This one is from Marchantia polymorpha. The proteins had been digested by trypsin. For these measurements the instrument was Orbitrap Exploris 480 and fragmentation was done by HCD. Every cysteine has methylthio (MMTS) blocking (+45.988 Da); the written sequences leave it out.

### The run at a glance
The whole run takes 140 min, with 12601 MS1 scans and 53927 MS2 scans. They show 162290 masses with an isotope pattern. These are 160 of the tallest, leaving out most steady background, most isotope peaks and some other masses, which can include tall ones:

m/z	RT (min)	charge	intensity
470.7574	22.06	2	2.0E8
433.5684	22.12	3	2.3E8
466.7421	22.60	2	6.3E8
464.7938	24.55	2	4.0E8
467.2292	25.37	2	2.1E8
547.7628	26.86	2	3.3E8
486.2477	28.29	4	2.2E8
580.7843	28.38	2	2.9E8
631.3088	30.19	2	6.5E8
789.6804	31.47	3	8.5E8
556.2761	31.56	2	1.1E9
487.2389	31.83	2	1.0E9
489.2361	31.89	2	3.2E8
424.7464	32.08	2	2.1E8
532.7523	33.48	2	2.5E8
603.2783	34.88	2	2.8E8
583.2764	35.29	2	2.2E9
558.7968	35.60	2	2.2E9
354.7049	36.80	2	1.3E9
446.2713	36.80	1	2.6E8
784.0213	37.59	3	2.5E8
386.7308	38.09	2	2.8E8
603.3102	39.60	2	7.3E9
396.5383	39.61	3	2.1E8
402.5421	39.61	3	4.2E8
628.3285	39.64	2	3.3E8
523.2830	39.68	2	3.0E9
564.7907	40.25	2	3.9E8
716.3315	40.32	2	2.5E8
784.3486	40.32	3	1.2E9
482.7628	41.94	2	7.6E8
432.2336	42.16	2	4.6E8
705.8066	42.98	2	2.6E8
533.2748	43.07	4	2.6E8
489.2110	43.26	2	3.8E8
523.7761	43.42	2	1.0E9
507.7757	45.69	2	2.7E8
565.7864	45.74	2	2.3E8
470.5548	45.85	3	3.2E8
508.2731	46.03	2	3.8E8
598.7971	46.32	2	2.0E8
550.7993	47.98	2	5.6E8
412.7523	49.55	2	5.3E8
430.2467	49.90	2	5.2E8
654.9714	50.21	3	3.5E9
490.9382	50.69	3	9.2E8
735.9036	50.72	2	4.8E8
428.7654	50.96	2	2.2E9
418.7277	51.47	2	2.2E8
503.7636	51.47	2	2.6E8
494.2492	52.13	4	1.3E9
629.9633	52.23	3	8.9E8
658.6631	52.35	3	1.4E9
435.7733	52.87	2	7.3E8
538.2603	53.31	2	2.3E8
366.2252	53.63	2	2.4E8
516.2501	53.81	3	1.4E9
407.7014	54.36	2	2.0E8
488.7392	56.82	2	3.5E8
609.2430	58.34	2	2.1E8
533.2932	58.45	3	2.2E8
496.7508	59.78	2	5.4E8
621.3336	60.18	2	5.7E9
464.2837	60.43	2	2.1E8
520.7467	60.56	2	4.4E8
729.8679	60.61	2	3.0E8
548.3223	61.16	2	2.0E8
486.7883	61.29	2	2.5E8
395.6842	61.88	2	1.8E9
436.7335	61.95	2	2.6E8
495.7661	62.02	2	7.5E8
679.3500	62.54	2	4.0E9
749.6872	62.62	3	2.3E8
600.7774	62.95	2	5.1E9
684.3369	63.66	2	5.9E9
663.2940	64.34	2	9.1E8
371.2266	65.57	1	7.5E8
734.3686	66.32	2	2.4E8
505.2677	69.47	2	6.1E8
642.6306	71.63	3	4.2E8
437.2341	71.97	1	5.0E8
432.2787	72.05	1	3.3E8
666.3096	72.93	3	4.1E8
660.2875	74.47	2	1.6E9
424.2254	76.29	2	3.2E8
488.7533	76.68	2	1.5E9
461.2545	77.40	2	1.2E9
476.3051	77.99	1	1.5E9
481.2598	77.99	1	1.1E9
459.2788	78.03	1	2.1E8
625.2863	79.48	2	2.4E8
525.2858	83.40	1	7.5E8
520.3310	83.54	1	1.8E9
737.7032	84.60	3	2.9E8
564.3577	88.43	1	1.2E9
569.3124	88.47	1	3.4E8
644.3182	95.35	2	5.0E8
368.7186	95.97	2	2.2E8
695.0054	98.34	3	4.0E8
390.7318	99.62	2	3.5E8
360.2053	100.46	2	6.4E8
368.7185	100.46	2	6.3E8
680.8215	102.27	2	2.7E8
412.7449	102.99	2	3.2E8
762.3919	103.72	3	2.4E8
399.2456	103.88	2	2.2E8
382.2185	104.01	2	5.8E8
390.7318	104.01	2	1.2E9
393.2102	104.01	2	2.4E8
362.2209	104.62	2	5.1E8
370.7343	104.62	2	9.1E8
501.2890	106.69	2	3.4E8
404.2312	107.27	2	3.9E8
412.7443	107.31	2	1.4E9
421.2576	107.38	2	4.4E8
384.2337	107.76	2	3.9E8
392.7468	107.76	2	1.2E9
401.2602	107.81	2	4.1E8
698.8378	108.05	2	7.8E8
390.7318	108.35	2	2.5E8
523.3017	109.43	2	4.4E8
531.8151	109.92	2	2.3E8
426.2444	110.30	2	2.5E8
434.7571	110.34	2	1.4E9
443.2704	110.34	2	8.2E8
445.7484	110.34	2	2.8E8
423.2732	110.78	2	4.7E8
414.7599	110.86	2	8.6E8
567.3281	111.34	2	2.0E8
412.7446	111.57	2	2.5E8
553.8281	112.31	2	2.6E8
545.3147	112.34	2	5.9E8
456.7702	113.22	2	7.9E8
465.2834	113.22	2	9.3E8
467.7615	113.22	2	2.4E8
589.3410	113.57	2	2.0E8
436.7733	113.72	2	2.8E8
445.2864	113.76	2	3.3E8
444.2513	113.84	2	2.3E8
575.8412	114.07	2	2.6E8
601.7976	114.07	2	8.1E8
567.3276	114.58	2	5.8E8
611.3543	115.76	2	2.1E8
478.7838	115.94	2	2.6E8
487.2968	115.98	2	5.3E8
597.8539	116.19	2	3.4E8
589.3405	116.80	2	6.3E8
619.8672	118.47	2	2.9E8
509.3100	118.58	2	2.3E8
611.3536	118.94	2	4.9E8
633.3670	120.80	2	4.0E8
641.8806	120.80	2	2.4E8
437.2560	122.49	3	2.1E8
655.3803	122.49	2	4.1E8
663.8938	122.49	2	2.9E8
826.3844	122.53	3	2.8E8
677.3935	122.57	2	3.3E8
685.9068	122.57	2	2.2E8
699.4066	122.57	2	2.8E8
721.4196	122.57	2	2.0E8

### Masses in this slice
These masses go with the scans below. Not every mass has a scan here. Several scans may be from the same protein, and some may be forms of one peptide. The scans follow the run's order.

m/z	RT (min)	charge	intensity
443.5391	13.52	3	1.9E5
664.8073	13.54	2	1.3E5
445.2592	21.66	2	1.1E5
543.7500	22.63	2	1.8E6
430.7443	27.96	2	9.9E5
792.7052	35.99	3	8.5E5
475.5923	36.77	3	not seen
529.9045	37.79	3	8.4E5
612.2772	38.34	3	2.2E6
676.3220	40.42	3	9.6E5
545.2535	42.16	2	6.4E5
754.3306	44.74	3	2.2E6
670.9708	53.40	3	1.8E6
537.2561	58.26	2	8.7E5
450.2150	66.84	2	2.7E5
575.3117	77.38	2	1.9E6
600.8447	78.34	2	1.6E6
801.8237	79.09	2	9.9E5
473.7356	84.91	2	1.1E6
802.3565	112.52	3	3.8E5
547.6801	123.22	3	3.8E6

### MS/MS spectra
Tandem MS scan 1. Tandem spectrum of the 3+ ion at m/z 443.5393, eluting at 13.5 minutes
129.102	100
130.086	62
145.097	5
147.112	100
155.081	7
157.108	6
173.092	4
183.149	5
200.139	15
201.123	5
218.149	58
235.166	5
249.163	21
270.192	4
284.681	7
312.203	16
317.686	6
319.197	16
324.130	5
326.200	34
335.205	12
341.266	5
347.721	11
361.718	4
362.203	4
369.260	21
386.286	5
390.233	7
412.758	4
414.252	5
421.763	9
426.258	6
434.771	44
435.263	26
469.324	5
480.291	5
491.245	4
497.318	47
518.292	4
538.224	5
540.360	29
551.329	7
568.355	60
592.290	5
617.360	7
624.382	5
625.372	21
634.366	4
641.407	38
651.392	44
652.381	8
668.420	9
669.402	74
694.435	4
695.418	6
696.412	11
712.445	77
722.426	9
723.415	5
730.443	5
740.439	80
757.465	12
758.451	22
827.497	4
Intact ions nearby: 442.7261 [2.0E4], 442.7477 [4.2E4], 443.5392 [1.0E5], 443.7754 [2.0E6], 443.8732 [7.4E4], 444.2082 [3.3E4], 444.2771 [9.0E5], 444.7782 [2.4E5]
Candidate: GEHVDQATETNK
Confidence: strong, 90%
Protein: leucine--tRNA ligase (Mp_3g22600, A0AAF6B3N6)
Matched peaks:
129.102	y1-H2O
130.086	y1-NH3
147.112	y1
173.092	y3-NH3(2+)
324.130	b3
362.203	y3
491.245	y4
538.224	b5
592.290	y5
Probable co-eluting peptide: RIVQATAK/2 at m/z 443.77, with y2 218.149, b2 270.192, y3 319.197, b3 369.260, y4 390.233, b4 497.318, y5 518.292, b5 568.355, y6 617.360, b6 669.402, y7 730.443, b7 740.439

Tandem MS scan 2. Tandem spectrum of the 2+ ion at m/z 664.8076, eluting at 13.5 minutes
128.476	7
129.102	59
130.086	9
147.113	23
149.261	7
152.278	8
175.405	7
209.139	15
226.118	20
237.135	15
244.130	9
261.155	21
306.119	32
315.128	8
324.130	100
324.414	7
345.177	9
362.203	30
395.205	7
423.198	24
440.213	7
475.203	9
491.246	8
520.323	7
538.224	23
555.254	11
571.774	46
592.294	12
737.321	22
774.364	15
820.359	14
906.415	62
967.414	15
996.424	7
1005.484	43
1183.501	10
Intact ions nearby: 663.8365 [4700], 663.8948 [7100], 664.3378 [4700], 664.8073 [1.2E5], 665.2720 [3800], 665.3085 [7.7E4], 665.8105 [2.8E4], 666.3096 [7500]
The same neutral mass as scan 1, at another charge and at about the same time. Shared peaks include that scan's b3, b5, y1, y3, y4 and y5.
Candidate: GEHVDQATETNK
Confidence: very strong, 99%
Protein: leucine--tRNA ligase (Mp_3g22600, A0AAF6B3N6)
Matched peaks:
129.102	y1-H2O
130.086	y1-NH3
147.113	y1
209.139	internal HV-CO
237.135	internal HV
244.130	y2-NH3
261.155	y2
306.119	b3-H2O
315.128	internal DQA
324.130	b3
345.177	y3-NH3
362.203	y3
395.205	a4
423.198	b4
475.203	b9-H2O(2+)
491.246	y4
538.224	b5
571.774	y10(2+)
592.294	y5
737.321	b7
774.364	y7-NH3
820.359	b8-H2O
906.415	y8
967.414	b9
1005.484	y9

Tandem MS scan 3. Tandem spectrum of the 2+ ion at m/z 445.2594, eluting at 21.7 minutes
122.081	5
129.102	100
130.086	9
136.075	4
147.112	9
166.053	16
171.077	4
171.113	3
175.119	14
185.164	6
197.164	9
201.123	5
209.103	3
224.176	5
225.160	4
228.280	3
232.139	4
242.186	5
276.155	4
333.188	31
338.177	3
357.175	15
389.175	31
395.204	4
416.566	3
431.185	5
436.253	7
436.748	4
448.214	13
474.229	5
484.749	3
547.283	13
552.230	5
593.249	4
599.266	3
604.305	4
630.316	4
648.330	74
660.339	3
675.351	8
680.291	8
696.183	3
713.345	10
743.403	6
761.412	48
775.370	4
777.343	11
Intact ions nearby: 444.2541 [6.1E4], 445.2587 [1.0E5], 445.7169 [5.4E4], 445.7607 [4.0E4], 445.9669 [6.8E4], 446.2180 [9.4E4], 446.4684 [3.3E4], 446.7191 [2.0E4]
Candidate: KLTVDTGR
Confidence: very strong, 99%
Protein: Morc S5 domain-containing protein (Mp_1g01480, A0AAF6AKD5)
Matched peaks:
175.119	y1
201.123	internal TV
224.176	b2-H2O
225.160	b2-NH3
232.139	y2
242.186	b2
333.188	y3
431.185	y4-NH3
436.253	parent-H2O(2+)
436.748	parent-NH3(2+)
448.214	y4
547.283	y5
630.316	y6-H2O
648.330	y6
743.403	y7-H2O
761.412	y7

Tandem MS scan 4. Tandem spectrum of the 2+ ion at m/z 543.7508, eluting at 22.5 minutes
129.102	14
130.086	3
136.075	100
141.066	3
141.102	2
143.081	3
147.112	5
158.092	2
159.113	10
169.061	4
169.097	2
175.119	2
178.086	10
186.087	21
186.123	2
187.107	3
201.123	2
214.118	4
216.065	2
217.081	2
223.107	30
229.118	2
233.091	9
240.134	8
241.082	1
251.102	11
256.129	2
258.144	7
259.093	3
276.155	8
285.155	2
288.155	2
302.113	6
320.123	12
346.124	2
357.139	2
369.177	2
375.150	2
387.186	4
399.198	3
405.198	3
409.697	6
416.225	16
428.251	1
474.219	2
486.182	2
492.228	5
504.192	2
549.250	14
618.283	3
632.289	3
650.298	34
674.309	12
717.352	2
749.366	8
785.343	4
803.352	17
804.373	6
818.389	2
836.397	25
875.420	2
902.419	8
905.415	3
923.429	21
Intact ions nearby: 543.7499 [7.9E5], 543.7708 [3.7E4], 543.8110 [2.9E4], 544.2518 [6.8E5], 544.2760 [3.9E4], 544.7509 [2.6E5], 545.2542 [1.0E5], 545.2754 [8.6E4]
Candidate: YSSVTGSEEK
Confidence: very strong, 99%
Protein: Amino acid transporter transmembrane domain-containing protein (AXG93_2891s1670, A0A176WM71)
Matched peaks:
129.102	y1-H2O
130.086	y1-NH3
136.075	immonium Y
147.112	y1
159.113	internal SV-CO
169.097	internal SV-H2O
187.107	internal SV
201.123	internal VT
217.081	internal SE
223.107	a2
233.091	b2-H2O
241.082	internal EE-H2O
251.102	b2
258.144	y2-H2O
259.093	internal EE
276.155	y2
288.155	internal SVT
320.123	b3-H2O
346.124	internal SEE
375.150	internal TGSE
387.186	y3-H2O
405.198	y3
409.697	y8-H2O(2+)
474.219	y4-H2O
492.228	y4
549.250	y5
632.289	y6-H2O
650.298	y6
749.366	y7
818.389	y8-H2O
836.397	y8
905.415	y9-H2O
923.429	y9

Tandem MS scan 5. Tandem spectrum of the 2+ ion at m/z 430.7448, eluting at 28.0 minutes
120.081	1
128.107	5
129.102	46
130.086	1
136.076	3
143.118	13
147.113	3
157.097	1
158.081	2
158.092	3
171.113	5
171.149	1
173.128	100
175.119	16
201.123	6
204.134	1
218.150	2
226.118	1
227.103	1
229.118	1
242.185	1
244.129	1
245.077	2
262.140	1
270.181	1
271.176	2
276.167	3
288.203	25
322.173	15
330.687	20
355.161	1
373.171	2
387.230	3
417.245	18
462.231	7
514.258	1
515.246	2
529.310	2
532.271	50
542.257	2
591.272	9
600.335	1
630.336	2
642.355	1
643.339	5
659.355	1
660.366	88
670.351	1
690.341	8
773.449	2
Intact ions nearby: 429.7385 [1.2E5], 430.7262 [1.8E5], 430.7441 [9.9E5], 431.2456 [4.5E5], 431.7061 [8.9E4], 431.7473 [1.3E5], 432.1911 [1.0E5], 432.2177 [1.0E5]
Candidate: SIKDEIR
Confidence: very strong, 99%
Protein: Uncharacterized protein (AXG93_3911s1290, A0A176W323)
Matched peaks:
158.092	y1-NH3
173.128	a2
175.119	y1
201.123	b2
242.185	internal IK
244.129	internal KD
245.077	internal DE
271.176	y2-NH3
288.203	y2
322.173	y5-NH3(2+)
330.687	y5(2+)
355.161	internal KDE-H2O
373.171	internal KDE
387.230	y6(2+)
417.245	y3
514.258	y4-H2O
515.246	y4-NH3
532.271	y4
642.355	y5-H2O
643.339	y5-NH3
660.366	y5
773.449	y6

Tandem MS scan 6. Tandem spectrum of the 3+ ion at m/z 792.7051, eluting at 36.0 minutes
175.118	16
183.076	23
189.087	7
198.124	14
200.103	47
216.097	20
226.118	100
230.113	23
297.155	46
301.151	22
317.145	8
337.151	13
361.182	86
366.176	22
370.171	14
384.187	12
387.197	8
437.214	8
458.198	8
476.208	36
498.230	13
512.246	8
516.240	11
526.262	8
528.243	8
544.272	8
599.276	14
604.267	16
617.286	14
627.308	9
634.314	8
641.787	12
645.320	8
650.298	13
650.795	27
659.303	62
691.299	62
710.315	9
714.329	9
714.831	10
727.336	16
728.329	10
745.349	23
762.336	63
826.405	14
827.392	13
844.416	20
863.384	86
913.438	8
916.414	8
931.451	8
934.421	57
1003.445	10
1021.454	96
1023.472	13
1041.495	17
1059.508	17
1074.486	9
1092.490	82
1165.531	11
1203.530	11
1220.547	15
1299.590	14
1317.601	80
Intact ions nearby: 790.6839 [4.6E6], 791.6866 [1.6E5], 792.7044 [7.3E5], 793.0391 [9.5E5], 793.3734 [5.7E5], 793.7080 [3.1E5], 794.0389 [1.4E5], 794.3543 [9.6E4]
Candidate: AQTSQTQVSQPQASATASQN[Deamidated]GER
Confidence: very strong, 99%
Protein: ENTH domain-containing protein (Mp_6g02740, A0AAF6BMV9)
Matched peaks:
175.118	y1
183.076	b2-NH3
189.087	internal TS
198.124	internal QP-CO
200.103	b2
216.097	internal SQ
226.118	internal QP
230.113	internal QT
297.155	internal PQA
301.151	b3
317.145	internal QTS
337.151	y6-H2O(2+)
361.182	y3
370.171	b4-H2O
384.187	internal PQAS
458.198	y4-H2O
476.208	y4
498.230	b5-H2O
516.240	b5
599.276	b6-H2O
604.267	y5
617.286	b6
650.298	y13-H2O(2+)
650.795	y13-NH3(2+)
659.303	y13(2+)
691.299	y6
714.329	y14-H2O(2+)
714.831	y14-H2O(2+) isotope
727.336	b7-H2O
745.349	b7
762.336	y7
826.405	b8-H2O
827.392	b8-NH3
844.416	b8
863.384	y8
913.438	b9-H2O
916.414	y9-H2O
931.451	b9
934.421	y9
1003.445	y10-H2O
1021.454	y10
1041.495	b10-H2O
1059.508	b10
1074.486	y11-H2O
1092.490	y11
1203.530	y12-NH3
1220.547	y12
1299.590	y13-H2O
1317.601	y13

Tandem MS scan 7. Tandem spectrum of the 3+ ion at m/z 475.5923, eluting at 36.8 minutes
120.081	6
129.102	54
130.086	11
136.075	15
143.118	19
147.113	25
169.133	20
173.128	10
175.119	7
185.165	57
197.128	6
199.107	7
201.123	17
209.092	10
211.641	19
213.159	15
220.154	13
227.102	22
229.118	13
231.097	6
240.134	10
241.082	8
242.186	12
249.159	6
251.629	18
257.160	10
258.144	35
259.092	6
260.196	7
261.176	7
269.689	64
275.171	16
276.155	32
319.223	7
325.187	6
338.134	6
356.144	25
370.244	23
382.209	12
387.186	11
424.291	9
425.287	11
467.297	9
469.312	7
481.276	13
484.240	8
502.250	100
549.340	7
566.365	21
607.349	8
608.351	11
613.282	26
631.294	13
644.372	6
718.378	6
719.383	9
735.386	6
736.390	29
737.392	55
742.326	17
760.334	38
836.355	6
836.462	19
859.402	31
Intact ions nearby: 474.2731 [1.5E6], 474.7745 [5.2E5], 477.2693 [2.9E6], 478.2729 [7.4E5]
Candidate: LKQPVVEEPEEK
Confidence: very strong, 99%
Protein: Uncharacterized protein (AXG93_723s1190, A0A176VCH2)
Matched peaks:
129.102	y1-H2O
130.086	y1-NH3
147.113	y1
242.186	b2
251.629	y4(2+)
258.144	y2-H2O
275.171	b5-NH3(2+)
276.155	y2
325.187	internal QPV
338.134	internal EEP-H2O
356.144	internal EEP
370.244	b3
387.186	y3-H2O
467.297	b4
484.240	y4-H2O
502.250	y4
549.340	b5-NH3
566.365	b5
613.282	y5-H2O
631.294	y5
742.326	y6-H2O
760.334	y6
859.402	y7

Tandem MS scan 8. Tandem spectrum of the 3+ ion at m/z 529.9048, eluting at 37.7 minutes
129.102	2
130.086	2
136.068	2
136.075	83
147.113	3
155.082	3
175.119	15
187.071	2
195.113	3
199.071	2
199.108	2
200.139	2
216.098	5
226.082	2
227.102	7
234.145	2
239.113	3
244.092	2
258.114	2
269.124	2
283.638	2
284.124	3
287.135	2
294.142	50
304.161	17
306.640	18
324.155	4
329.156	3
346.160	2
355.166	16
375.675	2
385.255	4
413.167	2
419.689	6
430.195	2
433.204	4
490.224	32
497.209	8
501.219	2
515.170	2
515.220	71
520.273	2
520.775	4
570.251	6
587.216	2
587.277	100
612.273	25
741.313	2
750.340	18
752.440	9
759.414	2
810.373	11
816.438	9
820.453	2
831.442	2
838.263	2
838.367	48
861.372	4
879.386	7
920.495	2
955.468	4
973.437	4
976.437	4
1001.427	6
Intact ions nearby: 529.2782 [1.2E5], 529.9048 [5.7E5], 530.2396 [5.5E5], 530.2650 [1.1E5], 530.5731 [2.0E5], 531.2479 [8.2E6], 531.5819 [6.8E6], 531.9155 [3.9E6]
Candidate: ADRGDPPEYPGEER
Confidence: very strong, 99%
Protein: ENTH domain-containing protein (Mp_6g02740, A0AAF6BMV9)
Matched peaks:
136.075	immonium Y
155.082	internal PG
175.119	y1
187.071	b2
195.113	internal PP
199.108	internal PE-CO
227.102	internal PE
258.114	b5(2+)
284.124	internal PGE
287.135	y2-NH3
294.142	y5(2+)
304.161	y2
306.640	b6(2+)
324.155	internal PPE
329.156	internal DRG
346.160	b7-H2O(2+)
355.166	b7(2+)
375.675	y6(2+)
413.167	internal PGEE
419.689	b8(2+)
433.204	y3
490.224	y4
497.209	b5-H2O
501.219	b9(2+)
515.220	b5
570.251	y5-NH3
587.277	y5
612.273	b6
750.340	y6
810.373	a8
838.367	b8
861.372	y7-H2O
879.386	y7
973.437	a9
976.437	y8
1001.427	b9

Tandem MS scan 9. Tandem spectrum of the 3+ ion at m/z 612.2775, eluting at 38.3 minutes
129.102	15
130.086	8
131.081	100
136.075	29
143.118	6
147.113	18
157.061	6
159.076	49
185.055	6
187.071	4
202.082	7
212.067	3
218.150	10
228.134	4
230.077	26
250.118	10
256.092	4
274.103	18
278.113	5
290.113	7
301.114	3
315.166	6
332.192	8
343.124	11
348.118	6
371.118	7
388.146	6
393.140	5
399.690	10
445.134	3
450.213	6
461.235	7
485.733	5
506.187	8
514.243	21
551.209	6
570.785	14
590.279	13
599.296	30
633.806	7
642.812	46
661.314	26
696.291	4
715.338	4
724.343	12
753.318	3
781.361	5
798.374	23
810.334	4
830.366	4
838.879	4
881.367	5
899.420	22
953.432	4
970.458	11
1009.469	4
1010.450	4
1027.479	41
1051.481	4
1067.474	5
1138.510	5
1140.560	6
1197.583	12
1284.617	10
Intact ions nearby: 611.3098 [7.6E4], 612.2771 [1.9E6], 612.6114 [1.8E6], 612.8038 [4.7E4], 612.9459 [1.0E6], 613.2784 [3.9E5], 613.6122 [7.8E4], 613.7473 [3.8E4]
Candidate: SADNYSGLGATHAEENAK
Confidence: very strong, 99%
Protein: Uncharacterized protein (AXG93_1052s1320, A0A176VU33)
Matched peaks:
129.102	y1-H2O
130.086	y1-NH3
131.081	a2
136.075	immonium Y
147.113	y1
159.076	b2
187.071	internal AD
202.082	internal DN-CO
218.150	y2
228.134	internal GLG
230.077	internal DN
250.118	internal NY-CO
256.092	b3-H2O
274.103	b3
278.113	internal NY
301.114	internal ADN
315.166	y3-NH3
332.192	y3
371.118	b4-NH3
388.146	b4
393.140	internal DNY
399.690	y7(2+)
450.213	y8(2+)
461.235	y4
485.733	y9(2+)
514.243	y10(2+)
551.209	b5
570.785	y11(2+)
590.279	y5
599.296	y12(2+)
633.806	y13-H2O(2+)
642.812	y13(2+)
661.314	y6
715.338	y14-H2O(2+)
724.343	y14(2+)
781.361	y15(2+)
798.374	y7
830.366	y16-NH3(2+)
838.879	y16(2+)
899.420	y8
953.432	y9-NH3
970.458	y9
1009.469	y10-H2O
1010.450	y10-NH3
1027.479	y10
1140.560	y11
1197.583	y12
1284.617	y13

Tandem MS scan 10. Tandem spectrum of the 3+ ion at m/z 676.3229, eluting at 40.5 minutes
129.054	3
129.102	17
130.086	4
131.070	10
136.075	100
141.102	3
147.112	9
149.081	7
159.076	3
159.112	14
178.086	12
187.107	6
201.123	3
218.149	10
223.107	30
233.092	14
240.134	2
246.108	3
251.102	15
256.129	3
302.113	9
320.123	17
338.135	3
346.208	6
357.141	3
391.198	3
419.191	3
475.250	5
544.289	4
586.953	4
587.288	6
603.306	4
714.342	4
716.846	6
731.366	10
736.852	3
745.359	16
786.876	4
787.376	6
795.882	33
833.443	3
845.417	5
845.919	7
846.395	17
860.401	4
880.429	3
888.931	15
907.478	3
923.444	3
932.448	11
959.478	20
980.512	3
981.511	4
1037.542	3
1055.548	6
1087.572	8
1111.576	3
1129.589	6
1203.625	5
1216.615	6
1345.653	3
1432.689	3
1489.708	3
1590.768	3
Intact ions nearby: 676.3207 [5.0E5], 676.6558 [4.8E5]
Relative to scan 4, this peptide measures about 940.46 Da heavier. The peaks in common include that scan's b2 and y1. Moved by the same mass: scan 4's y2 to 1216.615 (y10 here), y3 to 1345.653 (y11 here), y4 to 1432.689 (y12 here), y5 to 1489.708 (y13 here), y6 to 1590.768 (y14 here).
Candidate: YSSVTGSEEKLDQQEQAK
Confidence: very strong, 99%
Protein: Amino acid transporter transmembrane domain-containing protein (AXG93_2891s1670, A0A176WM71)
Matched peaks:
129.102	y1-H2O
130.086	y1-NH3
136.075	immonium Y
147.112	y1
159.076	internal TG
159.112	internal SV-CO
187.107	internal SV
201.123	y2-NH3
218.149	y2
223.107	a2
233.092	b2-H2O
246.108	internal TGS
251.102	b2
320.123	b3-H2O
338.135	b3
346.208	y3
419.191	b4-H2O
475.250	y4
544.289	y9(2+)
603.306	y5
714.342	y6-NH3
716.846	y12(2+)
731.366	y6
736.852	y13-NH3(2+)
745.359	y13(2+)
786.876	y14-H2O(2+)
787.376	y14-NH3(2+)
795.882	y14(2+)
845.417	y15(2+)
845.919	y15(2+) isotope
846.395	y7
888.931	y16(2+)
923.444	y17-H2O(2+)
932.448	y17(2+)
959.478	y8
1087.572	y9
1216.615	y10
1345.653	y11
1432.689	y12
1489.708	y13
1590.768	y14

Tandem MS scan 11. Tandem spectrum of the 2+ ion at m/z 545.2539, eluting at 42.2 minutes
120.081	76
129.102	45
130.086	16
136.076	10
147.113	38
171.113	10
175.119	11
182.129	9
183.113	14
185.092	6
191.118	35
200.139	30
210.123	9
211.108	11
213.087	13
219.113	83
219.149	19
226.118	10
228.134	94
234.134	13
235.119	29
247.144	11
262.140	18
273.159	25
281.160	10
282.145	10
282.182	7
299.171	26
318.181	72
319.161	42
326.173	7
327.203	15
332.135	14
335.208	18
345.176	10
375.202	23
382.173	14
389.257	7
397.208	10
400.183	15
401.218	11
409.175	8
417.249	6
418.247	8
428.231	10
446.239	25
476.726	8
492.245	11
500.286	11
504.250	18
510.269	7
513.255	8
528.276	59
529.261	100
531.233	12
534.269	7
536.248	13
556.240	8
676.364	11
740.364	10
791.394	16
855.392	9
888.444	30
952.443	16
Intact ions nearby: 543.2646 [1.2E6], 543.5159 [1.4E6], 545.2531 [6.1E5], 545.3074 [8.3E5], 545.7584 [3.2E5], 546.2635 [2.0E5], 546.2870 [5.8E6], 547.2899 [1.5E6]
Candidate: HPDLAFM[Oxidation]DK
Confidence: very strong, 99%
Protein: Uncharacterized protein (AXG93_1052s1320, A0A176VU33)
Matched peaks:
120.081	immonium F
129.102	y1-H2O
130.086	y1-NH3
147.113	y1
235.119	b2
262.140	y2
332.135	b3-H2O
345.176	y3-CH4SO
409.175	y3
476.726	y8(2+)
492.245	y4-CH4SO
513.255	parent-CH4SO(2+)
534.269	b5
536.248	parent-H2O(2+)
556.240	y4
676.364	y6-CH4SO
740.364	y6
791.394	y7-CH4SO
855.392	y7
888.444	y8-CH4SO
952.443	y8

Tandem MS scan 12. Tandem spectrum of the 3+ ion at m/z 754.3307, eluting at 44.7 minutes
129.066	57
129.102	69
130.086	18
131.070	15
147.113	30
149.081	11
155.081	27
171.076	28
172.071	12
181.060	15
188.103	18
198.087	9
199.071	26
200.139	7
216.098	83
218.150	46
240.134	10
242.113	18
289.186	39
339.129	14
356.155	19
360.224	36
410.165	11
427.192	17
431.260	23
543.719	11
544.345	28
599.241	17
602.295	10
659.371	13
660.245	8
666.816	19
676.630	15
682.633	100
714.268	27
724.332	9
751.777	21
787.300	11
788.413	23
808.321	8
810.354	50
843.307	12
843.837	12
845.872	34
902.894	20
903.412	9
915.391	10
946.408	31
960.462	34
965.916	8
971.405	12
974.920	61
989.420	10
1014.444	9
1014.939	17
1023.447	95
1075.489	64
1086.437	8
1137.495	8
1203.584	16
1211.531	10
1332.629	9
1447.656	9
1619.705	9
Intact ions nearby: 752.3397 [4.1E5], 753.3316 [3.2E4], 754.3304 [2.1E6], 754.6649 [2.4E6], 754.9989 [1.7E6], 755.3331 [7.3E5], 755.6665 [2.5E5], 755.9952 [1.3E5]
Candidate: TNPGSNAGDDEKDGDEDLAAAAK
Confidence: very strong, 99%
Protein: J domain-containing protein (AXG93_2189s1230, A0A176WQV3)
Matched peaks:
129.066	internal AG
129.102	y1-H2O
130.086	y1-NH3
147.113	y1
155.081	internal PG
188.103	a2
198.087	b2-H2O
199.071	b2-NH3
200.139	y2-H2O
216.098	b2
218.150	y2
242.113	internal PGS
289.186	y3
356.155	internal NPGS
360.224	y4
427.192	internal PGSNA
431.260	y5
544.345	y6
602.295	y12(2+)
659.371	y7
666.816	y13(2+)
682.633	y21(3+)
724.332	y14(2+)
788.413	y8
810.354	y16(2+)
845.872	y17(2+)
902.894	y18(2+)
946.408	y19(2+)
960.462	y10
965.916	y20-H2O(2+)
974.920	y20(2+)
1014.444	y21-H2O(2+)
1014.939	y21-NH3(2+)
1023.447	y21(2+)
1075.489	y11
1203.584	y12
1332.629	y13
1447.656	y14
1619.705	y16

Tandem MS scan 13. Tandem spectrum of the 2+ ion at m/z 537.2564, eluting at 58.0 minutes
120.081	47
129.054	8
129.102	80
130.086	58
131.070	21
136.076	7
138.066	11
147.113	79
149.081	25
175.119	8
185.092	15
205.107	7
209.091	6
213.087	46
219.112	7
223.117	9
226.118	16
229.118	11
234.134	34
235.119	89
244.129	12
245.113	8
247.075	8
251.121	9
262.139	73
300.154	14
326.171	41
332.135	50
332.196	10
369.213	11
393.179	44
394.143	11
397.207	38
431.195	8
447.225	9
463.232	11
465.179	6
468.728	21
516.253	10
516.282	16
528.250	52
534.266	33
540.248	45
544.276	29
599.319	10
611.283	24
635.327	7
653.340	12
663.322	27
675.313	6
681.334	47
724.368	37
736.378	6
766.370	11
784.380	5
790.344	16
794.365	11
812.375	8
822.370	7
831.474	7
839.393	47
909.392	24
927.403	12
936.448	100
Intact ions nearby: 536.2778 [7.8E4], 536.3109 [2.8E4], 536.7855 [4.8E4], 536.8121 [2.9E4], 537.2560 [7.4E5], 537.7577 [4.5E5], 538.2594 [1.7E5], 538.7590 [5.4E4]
Against scan 11, the neutral mass is about 16.00 Da lighter. The peaks in common include scan 11's b2, b5, y1 and y2. Moved by the same mass: scan 11's y3 to 393.179, y4 to 540.248, y6 to 724.368, y7 to 839.393, y8 to 936.448.
Candidate: HPDLAFMDK
Confidence: very strong, 99%
Protein: Uncharacterized protein (AXG93_1052s1320, A0A176VU33)
Matched peaks:
120.081	immonium F
129.102	y1-H2O
130.086	y1-NH3
147.113	y1
185.092	internal PD-CO
213.087	internal PD
219.112	internal AF
229.118	internal DL
235.119	b2
244.129	y2-H2O
245.113	y2-NH3
247.075	internal MD
262.139	y2
300.154	internal DLA
326.171	internal PDL
332.135	b3-H2O
332.196	internal LAF
393.179	y3
394.143	internal FMD
397.207	internal PDLA
447.225	internal DLAF
463.232	b4
465.179	internal AFMD
468.728	y8(2+)
516.253	b5-H2O
528.250	parent-H2O(2+)
534.266	b5
540.248	y4
544.276	internal PDLAF
611.283	y5
653.340	a6
663.322	b6-H2O
675.313	internal PDLAFM
681.334	b6
724.368	y6
784.380	a7
794.365	b7-H2O
812.375	b7
822.370	y7-NH3
839.393	y7
909.392	b8-H2O
927.403	b8
936.448	y8

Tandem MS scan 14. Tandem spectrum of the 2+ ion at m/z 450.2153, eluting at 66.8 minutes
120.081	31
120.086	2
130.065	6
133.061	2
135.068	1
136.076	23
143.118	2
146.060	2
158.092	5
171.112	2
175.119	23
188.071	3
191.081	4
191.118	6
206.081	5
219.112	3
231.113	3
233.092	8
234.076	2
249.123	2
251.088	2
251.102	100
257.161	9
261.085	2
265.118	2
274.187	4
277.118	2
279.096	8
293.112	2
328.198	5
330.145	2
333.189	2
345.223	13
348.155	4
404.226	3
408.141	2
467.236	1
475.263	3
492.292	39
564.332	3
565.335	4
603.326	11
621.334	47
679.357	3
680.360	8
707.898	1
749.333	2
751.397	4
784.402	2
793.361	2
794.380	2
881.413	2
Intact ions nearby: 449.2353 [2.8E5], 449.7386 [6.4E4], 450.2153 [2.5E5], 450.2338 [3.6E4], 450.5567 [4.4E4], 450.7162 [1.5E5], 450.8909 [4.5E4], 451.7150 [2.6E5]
Candidate: DYEFAVR
Confidence: very strong, 99%
Protein: leucine--tRNA ligase (Mp_3g22600, A0AAF6B3N6)
Matched peaks:
120.081	immonium F
136.076	immonium Y
143.118	internal AV-CO
158.092	y1-NH3
171.112	internal AV
175.119	y1
191.118	internal FA-CO
219.112	internal FA
249.123	internal EF-CO
251.102	a2
257.161	y2-NH3
261.085	b2-H2O
265.118	internal YE-CO
274.187	y2
277.118	internal EF
279.096	b2
293.112	internal YE
328.198	y3-NH3
330.145	internal EFA-H2O
345.223	y3
348.155	internal EFA
408.141	b3
475.263	y4-NH3
492.292	y4
603.326	y5-H2O
621.334	y5
784.402	y6

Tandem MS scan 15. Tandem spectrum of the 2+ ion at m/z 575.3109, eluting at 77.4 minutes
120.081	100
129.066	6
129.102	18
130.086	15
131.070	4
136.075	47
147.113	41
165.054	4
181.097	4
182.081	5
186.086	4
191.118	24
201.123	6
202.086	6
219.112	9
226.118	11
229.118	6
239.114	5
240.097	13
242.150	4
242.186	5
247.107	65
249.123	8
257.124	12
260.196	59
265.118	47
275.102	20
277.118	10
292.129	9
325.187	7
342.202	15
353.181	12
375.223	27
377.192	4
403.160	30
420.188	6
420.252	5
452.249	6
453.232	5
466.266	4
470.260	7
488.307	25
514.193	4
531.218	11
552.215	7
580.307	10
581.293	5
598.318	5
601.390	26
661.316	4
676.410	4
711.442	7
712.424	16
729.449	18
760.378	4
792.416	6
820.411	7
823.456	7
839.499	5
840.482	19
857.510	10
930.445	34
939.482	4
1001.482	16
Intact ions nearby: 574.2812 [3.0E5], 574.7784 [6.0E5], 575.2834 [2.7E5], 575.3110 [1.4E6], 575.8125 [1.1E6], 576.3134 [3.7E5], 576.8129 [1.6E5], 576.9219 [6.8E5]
Candidate: EYQQLLDIK
Confidence: very strong, 99%
Protein: Keratin, type I cytoskeletal 10 (KRT10, P13645, Homo sapiens) (or a close relative), a common contaminant
Matched peaks:
129.102	y1-H2O
130.086	y1-NH3
136.075	immonium Y
147.113	y1
201.123	internal LD-CO
229.118	internal LD
242.150	internal QL
242.186	y2-H2O
257.124	internal QQ
260.196	y2
265.118	a2
275.102	b2-H2O
292.129	internal YQ
342.202	internal LLD
375.223	y3
403.160	b3-H2O
420.188	internal YQQ
420.252	y7-H2O(2+)
470.260	internal QLLD
488.307	y4
531.218	b4-H2O
601.390	y5
711.442	y6-H2O
712.424	y6-NH3
729.449	y6
839.499	y7-H2O
840.482	y7-NH3
857.510	y7

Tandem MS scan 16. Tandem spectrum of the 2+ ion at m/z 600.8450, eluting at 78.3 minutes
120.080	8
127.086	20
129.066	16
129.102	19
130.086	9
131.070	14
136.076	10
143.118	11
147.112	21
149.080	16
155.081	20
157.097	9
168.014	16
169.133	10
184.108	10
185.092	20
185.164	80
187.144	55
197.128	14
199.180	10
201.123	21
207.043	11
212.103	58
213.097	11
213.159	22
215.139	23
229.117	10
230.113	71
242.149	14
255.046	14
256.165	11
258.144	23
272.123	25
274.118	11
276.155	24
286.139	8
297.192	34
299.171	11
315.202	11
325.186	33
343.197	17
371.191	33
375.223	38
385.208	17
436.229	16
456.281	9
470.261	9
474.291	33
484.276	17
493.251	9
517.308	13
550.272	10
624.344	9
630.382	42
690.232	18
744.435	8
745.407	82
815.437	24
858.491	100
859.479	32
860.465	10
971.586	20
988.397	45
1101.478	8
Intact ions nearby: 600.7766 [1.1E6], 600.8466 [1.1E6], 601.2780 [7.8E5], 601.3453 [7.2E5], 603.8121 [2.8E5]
Candidate: GATLLDGVVVEK
Confidence: very strong, 99%
Protein: Uncharacterized protein (AXG93_1052s1320, A0A176VU33)
Matched peaks:
129.066	b2
129.102	y1-H2O
130.086	y1-NH3
147.112	y1
157.097	internal GV
187.144	internal TL-CO
197.128	internal TL-H2O
201.123	internal LD-CO
212.103	b3-H2O
215.139	internal TL
229.117	internal LD
230.113	b3
256.165	internal GVV
258.144	y2-H2O
272.123	internal DGV
276.155	y2
286.139	internal LDG
315.202	a4
325.186	b4-H2O
343.197	b4
371.191	internal DGVV
375.223	y3
385.208	internal LDGV
456.281	b5
474.291	y4
630.382	y6
745.407	y7
858.491	y8

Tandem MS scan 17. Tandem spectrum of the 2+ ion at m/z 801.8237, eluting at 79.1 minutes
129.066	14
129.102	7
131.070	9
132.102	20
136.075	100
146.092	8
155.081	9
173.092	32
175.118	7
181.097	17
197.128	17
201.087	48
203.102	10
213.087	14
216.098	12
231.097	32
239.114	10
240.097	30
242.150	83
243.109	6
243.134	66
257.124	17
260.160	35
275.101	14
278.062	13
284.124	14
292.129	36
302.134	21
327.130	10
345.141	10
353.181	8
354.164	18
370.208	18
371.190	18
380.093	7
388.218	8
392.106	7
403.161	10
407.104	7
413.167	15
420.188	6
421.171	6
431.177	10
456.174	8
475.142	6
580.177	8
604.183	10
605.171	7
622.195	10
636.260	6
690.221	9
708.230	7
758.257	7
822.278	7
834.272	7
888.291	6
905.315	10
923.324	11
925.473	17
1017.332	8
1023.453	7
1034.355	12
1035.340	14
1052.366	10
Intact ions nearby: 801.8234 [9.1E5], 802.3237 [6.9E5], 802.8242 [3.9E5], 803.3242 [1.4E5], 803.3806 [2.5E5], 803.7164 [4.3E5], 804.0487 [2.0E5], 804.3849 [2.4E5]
Candidate: AETECQNTEYQQL
Confidence: very strong, 99%
Protein: Keratin, type I cytoskeletal 10 (KRT10, P13645, Homo sapiens) (or a close relative), a common contaminant
Matched peaks:
132.102	y1
136.075	immonium Y
173.092	a2
201.087	b2
203.102	internal ET-CO
213.087	internal ET-H2O
216.098	internal NT
231.097	internal ET
242.150	y2-H2O
243.109	internal QN
243.134	y2-NH3
257.124	internal QQ
260.160	y2
278.062	internal CQ
284.124	b3-H2O
292.129	internal YQ
302.134	b3
327.130	internal NTE-H2O
345.141	internal NTE
370.208	y3-H2O
371.190	y3-NH3
380.093	internal TEC
388.218	y3
392.106	internal CQN
403.161	internal EYQ-H2O
407.104	internal ECQ
413.167	b4-H2O
420.188	internal YQQ
421.171	internal EYQ
431.177	b4
580.177	b5
690.221	b6-H2O
708.230	b6
822.278	b7
905.315	b8-H2O
923.324	b8
1034.355	b9-H2O
1035.340	b9-NH3
1052.366	b9

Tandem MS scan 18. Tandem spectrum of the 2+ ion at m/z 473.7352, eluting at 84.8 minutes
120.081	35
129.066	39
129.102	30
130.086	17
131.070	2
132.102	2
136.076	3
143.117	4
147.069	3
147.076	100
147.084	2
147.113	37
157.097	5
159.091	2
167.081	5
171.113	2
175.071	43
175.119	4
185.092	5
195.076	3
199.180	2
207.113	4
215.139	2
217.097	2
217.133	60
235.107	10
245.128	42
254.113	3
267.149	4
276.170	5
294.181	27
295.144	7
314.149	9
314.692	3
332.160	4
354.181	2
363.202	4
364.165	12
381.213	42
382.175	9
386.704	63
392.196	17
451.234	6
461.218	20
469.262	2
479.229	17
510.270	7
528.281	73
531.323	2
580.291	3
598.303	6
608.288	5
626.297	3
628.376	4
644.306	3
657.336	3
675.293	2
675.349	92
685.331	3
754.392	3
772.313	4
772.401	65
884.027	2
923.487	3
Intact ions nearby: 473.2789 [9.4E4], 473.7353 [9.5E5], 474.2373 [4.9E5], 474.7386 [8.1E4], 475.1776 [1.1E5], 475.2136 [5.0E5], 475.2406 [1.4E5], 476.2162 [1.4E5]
Candidate: SSPFFSFK
Confidence: very strong, 99%
Protein: J domain-containing protein (AXG93_2189s1230, A0A176WQV3)
Matched peaks:
120.081	immonium F
129.102	y1-H2O
130.086	y1-NH3
147.076	a2
147.113	y1
157.097	internal SP-CO
167.081	internal SP-H2O
175.071	b2
185.092	internal SP
207.113	internal FS-CO
217.097	internal FS-H2O
217.133	internal PF-CO
235.107	internal FS
245.128	internal PF
254.113	b3-H2O
267.149	internal FF-CO
276.170	y2-H2O
294.181	y2
295.144	internal FF
314.149	internal SPF-H2O
332.160	internal SPF
363.202	y3-H2O
364.165	internal FFS-H2O
381.213	y3
382.175	internal FFS
386.704	y6(2+)
392.196	internal PFF
479.229	internal SPFF
510.270	y4-H2O
528.281	y4
626.297	internal PFFSF
657.336	y5-H2O
675.349	y5
754.392	y6-H2O
772.401	y6

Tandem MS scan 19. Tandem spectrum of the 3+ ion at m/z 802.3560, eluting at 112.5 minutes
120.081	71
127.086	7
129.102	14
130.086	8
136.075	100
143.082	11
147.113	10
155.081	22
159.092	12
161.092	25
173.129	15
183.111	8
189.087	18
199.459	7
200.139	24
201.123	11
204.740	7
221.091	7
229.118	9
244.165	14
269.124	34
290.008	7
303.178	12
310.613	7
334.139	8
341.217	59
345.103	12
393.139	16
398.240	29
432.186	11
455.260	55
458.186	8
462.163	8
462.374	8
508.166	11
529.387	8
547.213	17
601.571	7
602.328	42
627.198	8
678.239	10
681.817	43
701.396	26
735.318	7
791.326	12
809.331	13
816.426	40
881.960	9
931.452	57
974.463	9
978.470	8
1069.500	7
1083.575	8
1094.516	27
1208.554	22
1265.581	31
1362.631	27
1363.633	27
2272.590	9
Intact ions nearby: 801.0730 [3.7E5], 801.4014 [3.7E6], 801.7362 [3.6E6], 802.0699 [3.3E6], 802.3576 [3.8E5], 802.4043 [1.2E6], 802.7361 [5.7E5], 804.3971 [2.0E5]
Candidate: STYGGDDLFSPGNYDDVFGGPPK
Confidence: very strong, 99%
Protein: J domain-containing protein (AXG93_2189s1230, A0A176WQV3)
Matched peaks:
120.081	immonium F
127.086	internal PG-CO
129.102	y1-H2O
130.086	y1-NH3
136.075	immonium Y
147.113	y1
155.081	internal PG
161.092	a2
189.087	b2
201.123	internal DL-CO
221.091	internal YG
229.118	internal DL
244.165	y2
269.124	internal PGN
334.139	b3-H2O
341.217	y3
345.103	internal GGDD
393.139	internal NYD
398.240	y4
432.186	internal PGNY
455.260	y5
508.166	internal NYDD
547.213	internal PGNYD
602.328	y6
678.239	b7-H2O
681.817	y13(2+)
701.396	y7
791.326	b8-H2O
809.331	b8
816.426	y8
931.452	y9
1094.516	y10
1208.554	y11
1265.581	y12
1362.631	y13
1363.633	y13 isotope

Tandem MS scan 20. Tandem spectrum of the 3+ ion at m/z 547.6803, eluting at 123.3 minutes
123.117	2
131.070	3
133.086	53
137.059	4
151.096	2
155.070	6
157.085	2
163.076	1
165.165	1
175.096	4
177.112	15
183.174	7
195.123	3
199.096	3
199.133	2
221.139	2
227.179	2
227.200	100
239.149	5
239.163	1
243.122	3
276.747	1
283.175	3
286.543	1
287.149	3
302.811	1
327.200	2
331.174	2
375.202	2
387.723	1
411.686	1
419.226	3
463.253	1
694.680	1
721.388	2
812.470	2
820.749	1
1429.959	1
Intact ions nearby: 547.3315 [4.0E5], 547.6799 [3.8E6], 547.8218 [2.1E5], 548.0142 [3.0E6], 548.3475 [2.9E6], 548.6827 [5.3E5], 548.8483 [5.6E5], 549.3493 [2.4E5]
Candidate: unassigned

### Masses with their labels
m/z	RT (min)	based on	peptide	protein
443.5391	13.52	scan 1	GEHVDQATETNK	leucine--tRNA ligase (A0AAF6B3N6)
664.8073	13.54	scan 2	GEHVDQATETNK	leucine--tRNA ligase (A0AAF6B3N6)
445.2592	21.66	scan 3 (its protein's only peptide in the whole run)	KLTVDTGR	Morc S5 domain-containing protein (A0AAF6AKD5) (rests on one peptide)
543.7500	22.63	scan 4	YSSVTGSEEK	Amino acid transporter transmembrane domain-containing protein (A0A176WM71)
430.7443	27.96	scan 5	SIKDEIR	Uncharacterized protein (A0A176W323)
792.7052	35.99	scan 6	AQTSQTQVSQPQASATASQN[Deamidated]GER	ENTH domain-containing protein (A0AAF6BMV9)
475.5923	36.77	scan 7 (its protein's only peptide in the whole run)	LKQPVVEEPEEK	Uncharacterized protein (A0A176VCH2) (rests on one peptide)
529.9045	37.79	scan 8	ADRGDPPEYPGEER	ENTH domain-containing protein (A0AAF6BMV9)
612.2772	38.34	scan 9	SADNYSGLGATHAEENAK	Uncharacterized protein (A0A176VU33)
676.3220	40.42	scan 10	YSSVTGSEEKLDQQEQAK	Amino acid transporter transmembrane domain-containing protein (A0A176WM71)
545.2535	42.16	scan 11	HPDLAFM[Oxidation]DK	Uncharacterized protein (A0A176VU33)
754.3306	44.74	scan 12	TNPGSNAGDDEKDGDEDLAAAAK	J domain-containing protein (A0A176WQV3)
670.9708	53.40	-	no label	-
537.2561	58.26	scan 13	HPDLAFMDK	Uncharacterized protein (A0A176VU33)
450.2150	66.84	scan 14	DYEFAVR	leucine--tRNA ligase (A0AAF6B3N6)
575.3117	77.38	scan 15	EYQQLLDIK	KRT10 of Homo sapiens (or a close relative), a contaminant
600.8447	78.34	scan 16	GATLLDGVVVEK	Uncharacterized protein (A0A176VU33)
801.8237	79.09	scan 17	AETECQNTEYQQL	KRT10 of Homo sapiens (or a close relative), a contaminant
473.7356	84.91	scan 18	SSPFFSFK	J domain-containing protein (A0A176WQV3)
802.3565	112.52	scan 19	STYGGDDLFSPGNYDDVFGGPPK	J domain-containing protein (A0A176WQV3)
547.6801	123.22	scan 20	no label	-

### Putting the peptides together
- Scans 1, 2 and 14: 2 peptides of leucine--tRNA ligase (Mp_3g22600, A0AAF6B3N6). These scans cover residues 127-138 and 491-497 of its 1019 residues.
- Scans 4 and 10: 2 peptides of Amino acid transporter transmembrane domain-containing protein (AXG93_2891s1670, A0A176WM71). These scans cover residues 8-25 of its 520 residues.
- Scans 6 and 8: 2 peptides of ENTH domain-containing protein (Mp_6g02740, A0AAF6BMV9). These scans cover residues 300-313 and 325-347 of its 863 residues.
- Scans 9, 11, 13 and 16: 3 peptides of Uncharacterized protein (AXG93_1052s1320, A0A176VU33). These scans cover residues 148-159, 203-220 and 253-261 of its 268 residues.
- Scans 12, 18 and 19: 3 peptides of J domain-containing protein (AXG93_2189s1230, A0A176WQV3). These scans cover residues 112-134, 360-367 and 512-534 of its 949 residues.
- Scans 15 and 17: 2 peptides of Keratin, type I cytoskeletal 10 (KRT10, P13645, Homo sapiens), a common contaminant. These scans cover residues 423-439 of its 584 residues.